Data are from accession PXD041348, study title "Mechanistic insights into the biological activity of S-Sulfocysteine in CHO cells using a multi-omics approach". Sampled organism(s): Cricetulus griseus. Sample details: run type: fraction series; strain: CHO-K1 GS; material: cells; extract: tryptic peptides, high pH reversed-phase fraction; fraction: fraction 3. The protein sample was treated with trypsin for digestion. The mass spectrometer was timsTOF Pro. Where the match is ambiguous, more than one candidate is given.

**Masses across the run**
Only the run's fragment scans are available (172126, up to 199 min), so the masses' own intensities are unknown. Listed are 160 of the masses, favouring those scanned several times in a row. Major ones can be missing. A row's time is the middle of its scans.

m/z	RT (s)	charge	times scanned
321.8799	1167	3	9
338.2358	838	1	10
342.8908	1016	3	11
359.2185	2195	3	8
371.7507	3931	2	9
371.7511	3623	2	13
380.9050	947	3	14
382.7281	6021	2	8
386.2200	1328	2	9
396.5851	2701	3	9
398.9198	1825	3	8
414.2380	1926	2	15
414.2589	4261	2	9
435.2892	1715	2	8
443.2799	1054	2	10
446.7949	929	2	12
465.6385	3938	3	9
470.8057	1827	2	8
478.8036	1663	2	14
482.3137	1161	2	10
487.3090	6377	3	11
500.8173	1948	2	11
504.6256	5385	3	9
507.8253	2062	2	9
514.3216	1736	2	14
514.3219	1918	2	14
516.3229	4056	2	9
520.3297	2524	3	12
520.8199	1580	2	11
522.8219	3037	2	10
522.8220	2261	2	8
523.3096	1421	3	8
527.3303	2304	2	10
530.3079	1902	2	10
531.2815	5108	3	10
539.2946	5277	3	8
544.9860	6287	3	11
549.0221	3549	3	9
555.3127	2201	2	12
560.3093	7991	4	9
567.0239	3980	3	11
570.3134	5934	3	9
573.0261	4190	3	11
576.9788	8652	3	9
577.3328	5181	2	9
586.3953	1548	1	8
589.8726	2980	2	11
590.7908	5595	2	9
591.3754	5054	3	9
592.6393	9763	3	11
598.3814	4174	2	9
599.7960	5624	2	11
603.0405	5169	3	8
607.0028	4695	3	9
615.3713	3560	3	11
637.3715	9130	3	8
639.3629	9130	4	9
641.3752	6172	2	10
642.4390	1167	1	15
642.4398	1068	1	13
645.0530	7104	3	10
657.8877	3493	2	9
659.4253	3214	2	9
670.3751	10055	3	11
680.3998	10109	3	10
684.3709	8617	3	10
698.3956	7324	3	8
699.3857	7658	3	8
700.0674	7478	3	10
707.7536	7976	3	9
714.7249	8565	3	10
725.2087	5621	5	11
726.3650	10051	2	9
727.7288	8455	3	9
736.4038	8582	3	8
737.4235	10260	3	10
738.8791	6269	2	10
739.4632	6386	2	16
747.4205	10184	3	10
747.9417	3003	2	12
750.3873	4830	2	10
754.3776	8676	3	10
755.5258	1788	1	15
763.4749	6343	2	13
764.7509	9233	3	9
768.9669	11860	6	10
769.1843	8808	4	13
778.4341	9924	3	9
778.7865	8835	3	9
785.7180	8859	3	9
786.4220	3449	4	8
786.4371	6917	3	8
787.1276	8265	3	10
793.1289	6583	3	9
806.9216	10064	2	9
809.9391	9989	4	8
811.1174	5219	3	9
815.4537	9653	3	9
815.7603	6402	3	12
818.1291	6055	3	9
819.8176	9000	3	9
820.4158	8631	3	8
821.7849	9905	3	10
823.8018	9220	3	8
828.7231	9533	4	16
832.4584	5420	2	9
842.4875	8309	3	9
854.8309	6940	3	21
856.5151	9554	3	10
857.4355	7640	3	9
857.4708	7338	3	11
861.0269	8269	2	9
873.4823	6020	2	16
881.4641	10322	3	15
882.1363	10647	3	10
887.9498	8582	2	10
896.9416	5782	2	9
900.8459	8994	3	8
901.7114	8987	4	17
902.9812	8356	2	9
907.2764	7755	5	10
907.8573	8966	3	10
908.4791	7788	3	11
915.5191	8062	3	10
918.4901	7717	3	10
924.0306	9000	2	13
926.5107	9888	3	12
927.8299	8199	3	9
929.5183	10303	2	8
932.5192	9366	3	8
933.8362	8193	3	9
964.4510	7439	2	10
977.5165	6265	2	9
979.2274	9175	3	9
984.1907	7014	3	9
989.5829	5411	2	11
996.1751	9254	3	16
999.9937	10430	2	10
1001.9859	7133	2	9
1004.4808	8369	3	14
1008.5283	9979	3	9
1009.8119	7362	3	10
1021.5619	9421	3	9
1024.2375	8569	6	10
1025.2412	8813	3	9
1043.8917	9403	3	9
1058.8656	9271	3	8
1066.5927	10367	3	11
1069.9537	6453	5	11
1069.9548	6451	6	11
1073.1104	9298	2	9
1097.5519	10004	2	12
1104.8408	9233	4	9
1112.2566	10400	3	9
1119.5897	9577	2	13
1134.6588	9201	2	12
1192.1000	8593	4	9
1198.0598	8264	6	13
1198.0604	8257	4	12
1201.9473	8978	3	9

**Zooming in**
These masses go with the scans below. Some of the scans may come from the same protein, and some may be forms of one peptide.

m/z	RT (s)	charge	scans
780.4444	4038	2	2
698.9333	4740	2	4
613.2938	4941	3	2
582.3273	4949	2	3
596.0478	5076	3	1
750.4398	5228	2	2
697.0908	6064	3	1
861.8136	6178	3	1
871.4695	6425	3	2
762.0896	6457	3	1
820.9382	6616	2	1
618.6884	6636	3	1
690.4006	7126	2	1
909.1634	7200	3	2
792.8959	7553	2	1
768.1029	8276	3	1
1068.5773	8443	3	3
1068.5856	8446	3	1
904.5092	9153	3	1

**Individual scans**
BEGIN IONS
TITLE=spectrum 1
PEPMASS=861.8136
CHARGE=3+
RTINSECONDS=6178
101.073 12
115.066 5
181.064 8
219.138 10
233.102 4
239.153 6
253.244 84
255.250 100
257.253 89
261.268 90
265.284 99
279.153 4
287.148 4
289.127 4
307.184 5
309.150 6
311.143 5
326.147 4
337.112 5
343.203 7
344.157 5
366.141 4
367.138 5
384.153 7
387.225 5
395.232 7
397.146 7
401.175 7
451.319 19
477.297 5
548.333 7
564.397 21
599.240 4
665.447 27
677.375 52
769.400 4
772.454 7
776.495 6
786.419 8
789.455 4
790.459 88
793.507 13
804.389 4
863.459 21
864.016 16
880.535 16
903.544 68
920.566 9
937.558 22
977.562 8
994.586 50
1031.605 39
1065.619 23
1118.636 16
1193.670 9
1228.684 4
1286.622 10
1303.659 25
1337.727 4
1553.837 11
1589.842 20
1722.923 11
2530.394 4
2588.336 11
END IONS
Best match: (+304.21)-TAAELLQSQGSQAGGSQTLK(+304.21)
Chance of being right: 0.99
Protein: Septin (Septin6, A0A9J7K1X3)
Interpreted peaks: {"326.147": "int QSQ-H2O", "344.157": "int QSQ", "401.175": "int QSQG", "451.319": "y1", "477.297": "b2", "548.333": "b3", "564.397": "y2", "665.447": "y3", "677.375": "b4", "772.454": "b5-H2O", "790.459": "b5", "793.507": "y4", "880.535": "y5", "903.544": "b6", "937.558": "y6", "977.562": "y7-NH3", "994.586": "y7", "1031.605": "b7", "1065.619": "y8", "1118.636": "b8", "1193.670": "y9", "1228.684": "b9-H2O", "1337.727": "y11", "1589.842": "b13"}

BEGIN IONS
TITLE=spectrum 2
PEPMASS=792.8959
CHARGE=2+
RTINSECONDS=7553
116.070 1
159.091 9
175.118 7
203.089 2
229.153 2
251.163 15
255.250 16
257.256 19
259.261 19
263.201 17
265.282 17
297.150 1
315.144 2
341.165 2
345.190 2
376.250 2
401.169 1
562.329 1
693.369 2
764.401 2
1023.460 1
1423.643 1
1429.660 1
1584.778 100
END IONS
Best match: (+304.21)-AWMAVMSEAER
Chance of being right: 0.90
Protein: Protein kinase C and casein kinase substrate in neurons 2 (Pacsin2, A0A8C2MPA4)
Interpreted peaks: {"159.091": "immonium W", "175.118": "y1", "376.250": "b1", "562.329": "b2", "693.369": "b3", "764.401": "b4", "1023.460": "y9", "1584.778": "precursor"}

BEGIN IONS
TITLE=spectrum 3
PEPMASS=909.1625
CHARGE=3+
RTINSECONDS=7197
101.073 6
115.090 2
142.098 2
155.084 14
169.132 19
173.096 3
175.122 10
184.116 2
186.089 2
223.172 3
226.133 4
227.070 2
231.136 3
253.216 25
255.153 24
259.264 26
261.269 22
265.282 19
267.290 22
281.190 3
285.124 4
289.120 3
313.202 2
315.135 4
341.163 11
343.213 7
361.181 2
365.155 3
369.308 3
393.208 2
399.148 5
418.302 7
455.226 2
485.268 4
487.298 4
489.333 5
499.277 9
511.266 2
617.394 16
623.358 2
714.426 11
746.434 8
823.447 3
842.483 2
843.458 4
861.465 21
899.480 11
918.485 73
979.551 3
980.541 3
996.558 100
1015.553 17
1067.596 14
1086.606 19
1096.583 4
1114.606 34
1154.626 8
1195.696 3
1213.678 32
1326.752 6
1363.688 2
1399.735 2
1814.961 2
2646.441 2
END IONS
Best match: (+304.21)-LAQEDGPVVIGSTSAPGQGGILAQR
Chance of being right: 0.99
Protein: Translocon-associated protein subunit beta (Ssr2, G3HGA2)
Interpreted peaks: {"175.122": "y1", "186.089": "int GQ", "399.148": "int EDGP", "418.302": "b1", "487.298": "y4", "489.333": "b2", "617.394": "b3", "714.426": "y7", "746.434": "b4", "842.483": "y8", "843.458": "b5-H2O", "861.465": "b5", "918.485": "b6", "996.558": "y10", "1067.596": "y11", "1086.606": "a8", "1114.606": "b8", "1154.626": "y12", "1213.678": "b9", "1326.752": "b10", "1399.735": "y15"}

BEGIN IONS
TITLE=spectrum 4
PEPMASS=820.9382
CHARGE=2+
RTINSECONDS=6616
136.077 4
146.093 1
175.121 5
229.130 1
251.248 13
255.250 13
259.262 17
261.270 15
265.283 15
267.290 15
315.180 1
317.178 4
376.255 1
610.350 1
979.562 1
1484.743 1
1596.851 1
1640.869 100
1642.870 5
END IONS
Best match: (+304.21)-AYAQQLTEWAR
Chance of being right: 0.90
Protein: Protein kinase C and casein kinase substrate in neurons 2 (Pacsin2, A0A8C2MPA4)
Interpreted peaks: {"136.077": "immonium Y", "175.121": "y1", "229.130": "y2-NH3", "376.255": "b1", "610.350": "b3", "979.562": "b6", "1640.869": "precursor"}

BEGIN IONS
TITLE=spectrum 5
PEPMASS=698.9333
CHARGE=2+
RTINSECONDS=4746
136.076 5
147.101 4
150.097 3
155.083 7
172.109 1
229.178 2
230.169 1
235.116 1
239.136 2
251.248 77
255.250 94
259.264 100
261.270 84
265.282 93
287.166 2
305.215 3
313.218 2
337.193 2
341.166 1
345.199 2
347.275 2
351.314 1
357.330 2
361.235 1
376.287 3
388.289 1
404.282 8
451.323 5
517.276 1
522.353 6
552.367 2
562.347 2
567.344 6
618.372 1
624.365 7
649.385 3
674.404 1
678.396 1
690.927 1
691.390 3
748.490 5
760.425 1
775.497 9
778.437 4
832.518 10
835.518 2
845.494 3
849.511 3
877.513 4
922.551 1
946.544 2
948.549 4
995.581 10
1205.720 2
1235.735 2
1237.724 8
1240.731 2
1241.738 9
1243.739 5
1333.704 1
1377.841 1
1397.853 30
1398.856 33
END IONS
Best match: (+304.21)-GISSVPTK(+304.21)
Chance of being right: 0.60
Protein: SAP domain-containing ribonucleoprotein (Sarnp, A0A9J7J4F1), if the peptide is right
Interpreted peaks: {"305.215": "whole tag", "451.323": "y1", "552.367": "y2", "562.347": "b3", "649.385": "b4", "748.490": "y4", "835.518": "y5", "845.494": "b6", "922.551": "y6", "946.544": "b7"}

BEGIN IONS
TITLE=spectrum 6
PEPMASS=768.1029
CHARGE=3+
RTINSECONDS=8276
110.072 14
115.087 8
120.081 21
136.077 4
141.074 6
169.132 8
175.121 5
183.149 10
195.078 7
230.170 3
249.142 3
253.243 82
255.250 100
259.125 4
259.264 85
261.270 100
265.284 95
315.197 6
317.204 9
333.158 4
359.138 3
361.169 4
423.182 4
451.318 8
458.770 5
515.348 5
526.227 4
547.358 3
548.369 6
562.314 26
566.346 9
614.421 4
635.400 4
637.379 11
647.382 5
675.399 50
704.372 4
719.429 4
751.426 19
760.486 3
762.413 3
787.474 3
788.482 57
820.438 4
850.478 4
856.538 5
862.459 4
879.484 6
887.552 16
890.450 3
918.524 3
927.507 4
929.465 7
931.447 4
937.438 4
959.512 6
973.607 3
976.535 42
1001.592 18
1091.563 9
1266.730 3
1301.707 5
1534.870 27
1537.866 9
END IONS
Best match: (+304.21)-AADLLVNPLDPQNADK(+304.21)
Chance of being right: 0.99
Protein: non-specific serine/threonine protein kinase (Srpk2, A0A9J7JBH0)
Interpreted peaks: {"451.318": "y1", "526.227": "int PQNAD", "562.314": "b3", "566.346": "y2", "637.379": "y3", "675.399": "b4", "751.426": "y4", "760.486": "a5", "788.482": "b5", "862.459": "y5-NH3", "879.484": "y5", "887.552": "b6", "959.512": "y6-NH3", "976.535": "y6", "1001.592": "b7", "1091.563": "y7", "1301.707": "y9"}

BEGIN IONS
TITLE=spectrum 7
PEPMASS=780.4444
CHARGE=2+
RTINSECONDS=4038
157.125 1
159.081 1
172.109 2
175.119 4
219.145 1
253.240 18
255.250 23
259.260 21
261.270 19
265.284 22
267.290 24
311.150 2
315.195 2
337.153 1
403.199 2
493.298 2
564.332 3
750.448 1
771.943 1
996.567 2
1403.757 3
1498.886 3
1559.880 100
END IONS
Best match: (+304.21)-TSAPGQGGILAQR
Chance of being right: 0.75
Protein: Translocon-associated protein subunit beta (Ssr2, G3HGA2), if the peptide is right
Interpreted peaks: {"175.119": "y1", "493.298": "b2", "564.332": "b3", "771.943": "precursor-NH3++", "996.567": "y10", "1559.880": "precursor"}

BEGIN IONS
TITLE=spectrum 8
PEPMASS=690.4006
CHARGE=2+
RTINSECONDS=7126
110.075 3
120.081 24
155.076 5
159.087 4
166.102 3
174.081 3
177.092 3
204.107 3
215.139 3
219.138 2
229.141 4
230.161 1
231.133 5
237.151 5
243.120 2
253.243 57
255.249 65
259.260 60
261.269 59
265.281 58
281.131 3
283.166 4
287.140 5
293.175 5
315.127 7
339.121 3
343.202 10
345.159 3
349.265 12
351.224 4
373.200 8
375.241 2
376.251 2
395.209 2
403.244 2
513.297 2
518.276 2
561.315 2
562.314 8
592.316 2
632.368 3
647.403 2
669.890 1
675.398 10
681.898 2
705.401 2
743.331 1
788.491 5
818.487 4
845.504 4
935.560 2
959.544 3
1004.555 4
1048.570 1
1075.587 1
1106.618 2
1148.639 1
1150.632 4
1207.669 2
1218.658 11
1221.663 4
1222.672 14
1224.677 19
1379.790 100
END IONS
Best match: (+304.21)-AGELIGNFVR
Chance of being right: 0.90
Protein: Phosducin-like (Pdcl, G3HLG7)
Interpreted peaks: {"120.081": "immonium F", "376.251": "b1", "403.244": "y3-H2O", "518.276": "y4-NH3", "562.314": "b3", "592.316": "y5", "647.403": "a4", "675.398": "b4", "681.898": "precursor-NH3++", "705.401": "y6", "788.491": "b5", "818.487": "y7", "845.504": "b6", "959.544": "b7", "1004.555": "y9", "1106.618": "b8", "1379.790": "precursor"}

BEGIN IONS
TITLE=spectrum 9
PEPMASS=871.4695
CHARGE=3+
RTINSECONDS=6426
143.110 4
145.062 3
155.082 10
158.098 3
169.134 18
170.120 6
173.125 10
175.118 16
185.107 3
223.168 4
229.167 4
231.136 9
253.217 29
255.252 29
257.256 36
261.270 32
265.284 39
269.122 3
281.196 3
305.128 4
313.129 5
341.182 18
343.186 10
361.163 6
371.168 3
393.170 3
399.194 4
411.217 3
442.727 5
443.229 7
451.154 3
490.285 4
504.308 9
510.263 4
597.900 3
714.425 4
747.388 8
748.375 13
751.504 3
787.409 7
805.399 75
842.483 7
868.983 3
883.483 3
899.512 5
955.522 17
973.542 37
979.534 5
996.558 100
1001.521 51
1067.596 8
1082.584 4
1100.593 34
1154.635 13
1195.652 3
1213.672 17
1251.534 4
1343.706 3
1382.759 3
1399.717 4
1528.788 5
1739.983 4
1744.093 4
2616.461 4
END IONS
Against scan 3, the neutral mass is about 113.08 Da lighter. Recurring here: scan 3's y1, y7, y8, y10, y11, y12 and y15. Shifted by that mass: that scan's b3 to 504.308 (b2 here), b5 to 748.375 (b4 here), b6 to 805.399 (b5 here), b8 to 1001.521 (b7 here), b9 to 1100.593 (b8 here).
Best match: (+304.21)-AQEDGPVVIGSTSAPGQGGILAQR
Chance of being right: 0.99
Protein: Translocon-associated protein subunit beta (Ssr2, G3HGA2)
Interpreted peaks: {"145.062": "int GS", "155.082": "int GP", "175.118": "y1", "504.308": "b2", "510.263": "int PGQGGI", "714.425": "y7", "748.375": "b4", "805.399": "b5", "842.483": "y8", "899.512": "y9", "979.534": "y10-NH3", "996.558": "y10", "1001.521": "b7", "1067.596": "y11", "1082.584": "b8-H2O", "1100.593": "b8", "1154.635": "y12", "1195.652": "b9-H2O", "1213.672": "b9", "1399.717": "y15", "1528.788": "b13-NH3"}

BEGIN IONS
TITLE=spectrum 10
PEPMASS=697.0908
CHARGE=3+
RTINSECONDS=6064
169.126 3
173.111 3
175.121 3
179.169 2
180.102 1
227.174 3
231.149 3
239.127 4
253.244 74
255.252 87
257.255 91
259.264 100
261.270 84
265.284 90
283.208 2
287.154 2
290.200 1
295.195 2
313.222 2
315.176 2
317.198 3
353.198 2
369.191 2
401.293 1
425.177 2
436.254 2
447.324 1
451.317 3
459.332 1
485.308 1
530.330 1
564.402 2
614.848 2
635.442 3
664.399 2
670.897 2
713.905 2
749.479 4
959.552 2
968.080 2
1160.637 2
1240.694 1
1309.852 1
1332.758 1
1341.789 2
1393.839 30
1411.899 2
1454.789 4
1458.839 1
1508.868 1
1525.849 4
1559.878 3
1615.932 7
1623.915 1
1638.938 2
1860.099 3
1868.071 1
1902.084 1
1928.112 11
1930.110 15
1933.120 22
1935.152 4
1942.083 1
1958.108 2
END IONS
Best match: (+304.21)-MTK(+304.21)EELNALK(+304.21)
Chance of being right: 0.90
Protein: Leucine-rich repeat flightless-interacting protein 1 isoform X16 (Lrrfip1, A0A9J7K4B1)
Interpreted peaks: {"436.254": "b1", "451.317": "y1", "485.308": "b3++", "564.402": "y2", "635.442": "y3", "670.897": "b6++", "749.479": "y4", "1454.789": "b7", "1525.849": "b8", "1638.938": "b9"}

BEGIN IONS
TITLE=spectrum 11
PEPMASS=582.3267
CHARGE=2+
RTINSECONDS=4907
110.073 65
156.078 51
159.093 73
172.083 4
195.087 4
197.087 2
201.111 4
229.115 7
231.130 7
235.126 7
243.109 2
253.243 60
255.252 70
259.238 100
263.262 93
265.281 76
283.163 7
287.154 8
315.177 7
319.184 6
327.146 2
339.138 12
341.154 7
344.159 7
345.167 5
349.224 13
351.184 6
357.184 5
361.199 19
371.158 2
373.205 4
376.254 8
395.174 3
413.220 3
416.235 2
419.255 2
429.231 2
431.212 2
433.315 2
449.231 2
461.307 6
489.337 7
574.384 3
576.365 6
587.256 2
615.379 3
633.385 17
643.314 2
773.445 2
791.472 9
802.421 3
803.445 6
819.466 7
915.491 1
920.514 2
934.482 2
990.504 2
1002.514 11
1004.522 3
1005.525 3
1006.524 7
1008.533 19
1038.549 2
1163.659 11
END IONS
Best match: (+304.21)-GVINDWR
Chance of being right: 0.90
Protein: Phosducin-like (Pdcl, G3HLG7)
Interpreted peaks: {"159.093": "immonium W", "361.199": "y2", "433.315": "a2", "461.307": "b2", "574.384": "b3", "802.421": "y6", "803.445": "b5"}

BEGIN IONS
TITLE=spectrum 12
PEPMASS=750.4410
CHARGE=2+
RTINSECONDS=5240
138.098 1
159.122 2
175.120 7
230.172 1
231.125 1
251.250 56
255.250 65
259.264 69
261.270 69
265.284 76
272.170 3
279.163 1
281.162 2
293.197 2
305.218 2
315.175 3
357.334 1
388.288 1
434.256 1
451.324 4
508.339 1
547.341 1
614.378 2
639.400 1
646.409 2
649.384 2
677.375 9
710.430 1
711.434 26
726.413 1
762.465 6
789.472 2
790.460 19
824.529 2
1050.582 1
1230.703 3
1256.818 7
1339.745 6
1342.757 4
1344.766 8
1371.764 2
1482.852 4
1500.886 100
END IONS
Best match: (+304.21)-EIVQSMGK(+304.21)
Chance of being right: 0.90
Protein: Leucine-rich repeat flightless-interacting protein 1 isoform X16 (Lrrfip1, A0A9J7K4B1)
Interpreted peaks: {"434.256": "b1", "451.324": "y1", "508.339": "y2", "547.341": "b2", "646.409": "b3", "726.413": "y4"}

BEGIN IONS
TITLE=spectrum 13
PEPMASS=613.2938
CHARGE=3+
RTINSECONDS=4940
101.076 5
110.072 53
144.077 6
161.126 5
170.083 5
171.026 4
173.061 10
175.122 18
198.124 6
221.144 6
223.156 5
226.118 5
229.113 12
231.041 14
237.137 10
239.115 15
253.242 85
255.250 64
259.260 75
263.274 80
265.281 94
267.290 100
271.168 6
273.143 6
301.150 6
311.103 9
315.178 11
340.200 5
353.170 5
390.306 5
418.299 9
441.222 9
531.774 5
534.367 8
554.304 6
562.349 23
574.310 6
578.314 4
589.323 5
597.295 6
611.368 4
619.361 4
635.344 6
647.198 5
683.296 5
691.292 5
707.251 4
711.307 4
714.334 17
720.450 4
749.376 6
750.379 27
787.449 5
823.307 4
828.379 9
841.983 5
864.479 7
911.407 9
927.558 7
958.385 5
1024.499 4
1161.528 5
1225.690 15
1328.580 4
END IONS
Best match: (+304.21)-LC(+57.02)GDLM(+15.99)NC(+57.02)LHER
Chance of being right: 0.99
Protein: Protein kinase C and casein kinase substrate in neurons 2 (Pacsin2, A0A8C2MPA4)
Interpreted peaks: {"110.072": "immonium H", "175.122": "y1", "390.306": "a1", "418.299": "b1", "441.222": "y3", "554.304": "y4", "635.344": "b3", "714.334": "y5", "750.379": "b4", "828.379": "y6", "958.385": "y7-NH3", "1024.499": "y8-CH4SO"}

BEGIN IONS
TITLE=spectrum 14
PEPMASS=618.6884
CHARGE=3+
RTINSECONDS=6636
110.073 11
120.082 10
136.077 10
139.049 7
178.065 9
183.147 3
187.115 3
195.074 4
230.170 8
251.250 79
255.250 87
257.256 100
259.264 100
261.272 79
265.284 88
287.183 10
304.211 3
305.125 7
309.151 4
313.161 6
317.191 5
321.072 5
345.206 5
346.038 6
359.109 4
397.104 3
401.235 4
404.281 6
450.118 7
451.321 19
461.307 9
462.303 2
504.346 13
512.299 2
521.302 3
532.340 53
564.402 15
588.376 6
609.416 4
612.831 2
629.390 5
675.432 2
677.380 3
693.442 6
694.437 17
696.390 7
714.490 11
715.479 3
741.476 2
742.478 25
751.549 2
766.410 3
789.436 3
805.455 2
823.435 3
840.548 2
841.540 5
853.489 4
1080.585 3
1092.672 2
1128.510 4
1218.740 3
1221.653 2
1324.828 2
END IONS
Best match: (+304.21)-VGAPLVC(+57.02)C(+57.02)EIK(+304.21)
Chance of being right: 0.99
Protein: long-chain-fatty-acid--CoA ligase (Acsl3, A0A8C2QMJ9)
Interpreted peaks: {"404.281": "b1", "451.321": "y1", "461.307": "b2", "504.346": "a3", "532.340": "b3", "564.402": "y2", "629.390": "b4", "675.432": "y3-H2O", "693.442": "y3", "742.478": "b5", "841.540": "b6", "853.489": "y4"}

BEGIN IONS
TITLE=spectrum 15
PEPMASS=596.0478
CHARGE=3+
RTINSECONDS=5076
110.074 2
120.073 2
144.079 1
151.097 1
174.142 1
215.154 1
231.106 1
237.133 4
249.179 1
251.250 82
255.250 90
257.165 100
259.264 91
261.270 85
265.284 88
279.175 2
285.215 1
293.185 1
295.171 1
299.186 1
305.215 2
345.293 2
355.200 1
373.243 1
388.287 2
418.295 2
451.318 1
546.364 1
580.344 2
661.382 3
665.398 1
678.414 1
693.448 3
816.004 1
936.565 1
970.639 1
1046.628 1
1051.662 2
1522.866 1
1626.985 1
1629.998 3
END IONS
Best match: (+304.21)-LQDK(+304.21)IEK(+304.21)
Chance of being right: 0.85
Protein: Protein kinase C and casein kinase substrate in neurons 2 (Pacsin2, A0A8C2MPA4)
Interpreted peaks: {"305.215": "whole tag", "418.295": "b1", "451.318": "y1", "546.364": "b2", "661.382": "b3", "693.448": "y3"}

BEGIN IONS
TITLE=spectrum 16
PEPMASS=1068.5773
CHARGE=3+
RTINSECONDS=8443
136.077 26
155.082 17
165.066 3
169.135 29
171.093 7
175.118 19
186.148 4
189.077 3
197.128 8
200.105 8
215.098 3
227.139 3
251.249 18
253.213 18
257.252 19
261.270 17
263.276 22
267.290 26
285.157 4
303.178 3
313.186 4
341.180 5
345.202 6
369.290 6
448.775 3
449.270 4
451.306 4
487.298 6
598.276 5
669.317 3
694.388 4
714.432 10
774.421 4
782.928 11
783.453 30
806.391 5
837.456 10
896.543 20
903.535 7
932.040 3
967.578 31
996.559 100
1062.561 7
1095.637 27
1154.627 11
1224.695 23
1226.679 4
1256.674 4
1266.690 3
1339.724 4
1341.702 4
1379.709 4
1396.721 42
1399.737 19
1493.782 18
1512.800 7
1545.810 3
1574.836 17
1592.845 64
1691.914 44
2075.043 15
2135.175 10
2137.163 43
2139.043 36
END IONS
Against scan 3, this peptide measures about 478.24 Da heavier. Shared peaks include that scan's y1, y4, y7, y10, y12 and y15. Shifted by that mass: scan 3's b1 to 896.543 (b5 here), b2 to 967.578 (b6 here), b3 to 1095.637 (b7 here), b4 to 1224.695 (b8 here), b5 to 1339.724 (b9 here).
Best match: (+304.21)-TITYLAQEDGPVVIGSTSAPGQGGILAQR
Chance of being right: 0.99
Protein: Translocon-associated protein subunit beta (Ssr2, G3HGA2)
Interpreted peaks: {"136.077": "immonium Y", "155.082": "int GP", "169.135": "int PV-CO", "175.118": "y1", "197.128": "int PV", "200.105": "int AQ", "303.178": "y2", "313.186": "int LAQ", "487.298": "y4", "714.432": "y7", "783.453": "b4", "896.543": "b5", "967.578": "b6", "996.559": "y10", "1062.561": "precursor-H2O+++", "1095.637": "b7", "1154.627": "y12", "1224.695": "b8", "1339.724": "b9", "1379.709": "b10-NH3", "1396.721": "b10", "1399.737": "y15", "1493.782": "b11", "1512.800": "y16", "1574.836": "b12-H2O", "1592.845": "b12", "1691.914": "b13", "2137.163": "b18"}

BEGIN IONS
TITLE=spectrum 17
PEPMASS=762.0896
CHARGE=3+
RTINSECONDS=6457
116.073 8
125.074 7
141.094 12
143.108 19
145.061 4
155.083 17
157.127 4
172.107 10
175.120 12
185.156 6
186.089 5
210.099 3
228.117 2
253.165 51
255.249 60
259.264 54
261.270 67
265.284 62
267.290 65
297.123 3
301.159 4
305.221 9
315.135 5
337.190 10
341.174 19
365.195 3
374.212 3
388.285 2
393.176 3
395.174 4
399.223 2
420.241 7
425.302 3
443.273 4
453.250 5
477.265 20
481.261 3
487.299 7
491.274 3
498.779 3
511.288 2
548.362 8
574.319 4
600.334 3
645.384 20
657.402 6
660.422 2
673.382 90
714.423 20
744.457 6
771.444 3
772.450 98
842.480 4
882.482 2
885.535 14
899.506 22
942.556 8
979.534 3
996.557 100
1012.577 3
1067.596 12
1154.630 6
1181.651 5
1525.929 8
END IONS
Relative to scan 9, the neutral mass is about 328.14 Da lighter. Recurring here: that scan's y1, y7, y8, y9, y10, y11 and y12. Shifted by that mass: that scan's b4 to 420.241 (b1 here), b5 to 477.265 (b2 here), b7 to 673.382 (b4 here), b8 to 772.450 (b5 here), b9 to 885.535 (b6 here).
Best match: (+304.21)-DGPVVIGSTSAPGQGGILAQR
Chance of being right: 0.99
Protein: Translocon-associated protein subunit beta (Ssr2, G3HGA2)
Interpreted peaks: {"145.061": "int GS", "155.083": "int GP", "175.120": "y1", "186.089": "int GQ", "374.212": "y3", "420.241": "b1", "477.265": "b2", "487.299": "y4", "498.779": "y10++", "574.319": "b3", "645.384": "a4", "657.402": "y6", "673.382": "b4", "714.423": "y7", "744.457": "a5", "772.450": "b5", "842.480": "y8", "882.482": "y9-NH3", "885.535": "b6", "899.506": "y9", "942.556": "b7", "979.534": "y10-NH3", "996.557": "y10", "1067.596": "y11", "1154.630": "y12"}

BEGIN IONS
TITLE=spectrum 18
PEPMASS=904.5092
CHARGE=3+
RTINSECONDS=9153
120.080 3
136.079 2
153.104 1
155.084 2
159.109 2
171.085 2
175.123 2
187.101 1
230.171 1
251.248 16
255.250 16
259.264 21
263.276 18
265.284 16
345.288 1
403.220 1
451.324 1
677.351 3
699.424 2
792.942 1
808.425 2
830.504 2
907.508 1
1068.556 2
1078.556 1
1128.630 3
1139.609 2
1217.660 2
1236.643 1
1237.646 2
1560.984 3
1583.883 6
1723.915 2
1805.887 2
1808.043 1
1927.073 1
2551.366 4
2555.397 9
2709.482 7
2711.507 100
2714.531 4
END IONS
Best match: (+304.21)-EGADMLMVK(+304.21)PGLPYLDVVR
Chance of being right: 0.60
Protein: Delta-aminolevulinic acid dehydratase (Alad, G3HHZ9), if the peptide is right
Interpreted peaks: {"677.351": "b4", "830.504": "y12++", "1128.630": "y10", "1583.883": "b9", "2711.507": "precursor"}

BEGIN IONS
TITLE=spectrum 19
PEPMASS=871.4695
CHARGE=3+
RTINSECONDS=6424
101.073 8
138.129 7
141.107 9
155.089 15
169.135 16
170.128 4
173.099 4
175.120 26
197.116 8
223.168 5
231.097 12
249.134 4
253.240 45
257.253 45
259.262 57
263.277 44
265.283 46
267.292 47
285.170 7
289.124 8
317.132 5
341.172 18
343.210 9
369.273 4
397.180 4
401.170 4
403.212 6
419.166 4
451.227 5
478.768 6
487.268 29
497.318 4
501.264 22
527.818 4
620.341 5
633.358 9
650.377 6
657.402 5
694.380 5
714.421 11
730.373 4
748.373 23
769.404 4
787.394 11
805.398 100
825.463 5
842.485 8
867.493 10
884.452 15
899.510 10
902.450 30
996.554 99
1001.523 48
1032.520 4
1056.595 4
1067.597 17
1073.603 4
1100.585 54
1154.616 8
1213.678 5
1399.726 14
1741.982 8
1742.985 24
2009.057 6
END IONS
The same precursor as scan 9 and at about the same time. The peaks in common include scan 9's y1, y7, y8, y9, y10, y11, y12 and y15.
Best match: (+304.21)-AQEDGPVVIGSTSAPGQGGILAQR
Chance of being right: 0.99
Protein: Translocon-associated protein subunit beta (Ssr2, G3HGA2)
Interpreted peaks: {"175.120": "y1", "397.180": "int PGQGG", "633.358": "b3", "657.402": "y6", "714.421": "y7", "730.373": "b4-H2O", "748.373": "b4", "787.394": "b5-H2O", "805.398": "b5", "825.463": "y8-NH3", "842.485": "y8", "884.452": "b6-H2O", "899.510": "y9", "902.450": "b6", "996.554": "y10", "1001.523": "b7", "1067.597": "y11", "1100.585": "b8", "1154.616": "y12", "1213.678": "b9", "1399.726": "y15"}

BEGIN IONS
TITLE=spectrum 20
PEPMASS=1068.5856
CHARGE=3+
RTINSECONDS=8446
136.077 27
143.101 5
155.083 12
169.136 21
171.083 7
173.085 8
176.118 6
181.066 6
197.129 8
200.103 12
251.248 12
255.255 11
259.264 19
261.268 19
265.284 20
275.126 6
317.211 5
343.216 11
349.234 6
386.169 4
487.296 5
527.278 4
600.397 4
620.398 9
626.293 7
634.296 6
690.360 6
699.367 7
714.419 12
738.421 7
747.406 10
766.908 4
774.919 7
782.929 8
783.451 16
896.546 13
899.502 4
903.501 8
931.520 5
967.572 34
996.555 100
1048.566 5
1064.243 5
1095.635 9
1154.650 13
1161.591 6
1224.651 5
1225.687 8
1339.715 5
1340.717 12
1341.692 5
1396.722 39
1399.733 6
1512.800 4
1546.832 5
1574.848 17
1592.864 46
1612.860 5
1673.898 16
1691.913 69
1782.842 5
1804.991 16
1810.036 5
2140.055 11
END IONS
Same precursor as scan 16 and at about the same time. Recurring here: that scan's b12, b13, y4, y7, y10, y12, y15 and y16.
Best match: (+304.21)-TITYLAQEDGPVVIGSTSAPGQGGILAQR
Chance of being right: 0.90
Protein: Translocon-associated protein subunit beta (Ssr2, G3HGA2)
Interpreted peaks: {"136.077": "immonium Y", "197.129": "int PV", "200.103": "int AQ", "487.296": "y4", "620.398": "b3", "714.419": "y7", "783.451": "b4", "896.546": "b5", "899.502": "y9", "967.572": "b6", "996.555": "y10", "1095.635": "b7", "1154.650": "y12", "1339.715": "b9", "1396.722": "b10", "1399.733": "y15", "1512.800": "y16", "1574.848": "b12-H2O", "1592.864": "b12", "1673.898": "b13-H2O", "1691.913": "b13", "1804.991": "b14"}

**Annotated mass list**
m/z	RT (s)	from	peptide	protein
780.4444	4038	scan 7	(+304.21)-TSAPGQGGILAQR (uncertain)	Ssr2, if the peptide is right
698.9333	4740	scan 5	(+304.21)-GISSVPTK(+304.21) (uncertain)	Sarnp, if the peptide is right
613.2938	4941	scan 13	(+304.21)-LC(+57.02)GDLM(+15.99)NC(+57.02)LHER	Pacsin2
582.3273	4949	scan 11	(+304.21)-GVINDWR	Pdcl
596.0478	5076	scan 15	(+304.21)-LQDK(+304.21)IEK(+304.21)	Pacsin2
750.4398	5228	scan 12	(+304.21)-EIVQSMGK(+304.21)	Lrrfip1
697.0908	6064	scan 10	(+304.21)-MTK(+304.21)EELNALK(+304.21)	Lrrfip1
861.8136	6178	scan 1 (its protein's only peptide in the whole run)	(+304.21)-TAAELLQSQGSQAGGSQTLK(+304.21)	Septin6 (rests on one peptide)
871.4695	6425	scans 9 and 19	(+304.21)-AQEDGPVVIGSTSAPGQGGILAQR	Ssr2
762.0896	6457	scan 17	(+304.21)-DGPVVIGSTSAPGQGGILAQR	Ssr2
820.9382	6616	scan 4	(+304.21)-AYAQQLTEWAR	Pacsin2
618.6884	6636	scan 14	(+304.21)-VGAPLVC(+57.02)C(+57.02)EIK(+304.21)	Acsl3
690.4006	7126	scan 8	(+304.21)-AGELIGNFVR	Pdcl
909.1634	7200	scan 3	(+304.21)-LAQEDGPVVIGSTSAPGQGGILAQR	Ssr2
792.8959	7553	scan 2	(+304.21)-AWMAVMSEAER	Pacsin2
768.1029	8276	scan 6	(+304.21)-AADLLVNPLDPQNADK(+304.21)	Srpk2
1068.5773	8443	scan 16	(+304.21)-TITYLAQEDGPVVIGSTSAPGQGGILAQR	Ssr2
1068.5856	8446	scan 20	(+304.21)-TITYLAQEDGPVVIGSTSAPGQGGILAQR	Ssr2
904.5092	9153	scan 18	(+304.21)-EGADMLMVK(+304.21)PGLPYLDVVR (uncertain)	Alad, if the peptide is right

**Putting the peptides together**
- Scans 2, 4, 13 and 15: 4 peptides of Protein kinase C and casein kinase substrate in neurons 2 (Pacsin2, A0A8C2MPA4). These scans cover residues 37-48, 54-64, 82-92 and 190-196 of its 485 residues.
- Scans 3, 9, 16, 17, 19 and 20: 4 peptides of Translocon-associated protein subunit beta (Ssr2, G3HGA2). These scans cover residues 109-137 of its 183 residues. Scan 7 may belong here too.
- Scans 8 and 11: 2 peptides of Phosducin-like (Pdcl, G3HLG7). These scans cover residues 61-67 and 241-250 of its 301 residues.
- Scans 10 and 12: 2 peptides of Leucine-rich repeat flightless-interacting protein 1 isoform X16 (Lrrfip1, A0A9J7K4B1). These scans cover residues 309-318 and 336-343 of its 844 residues.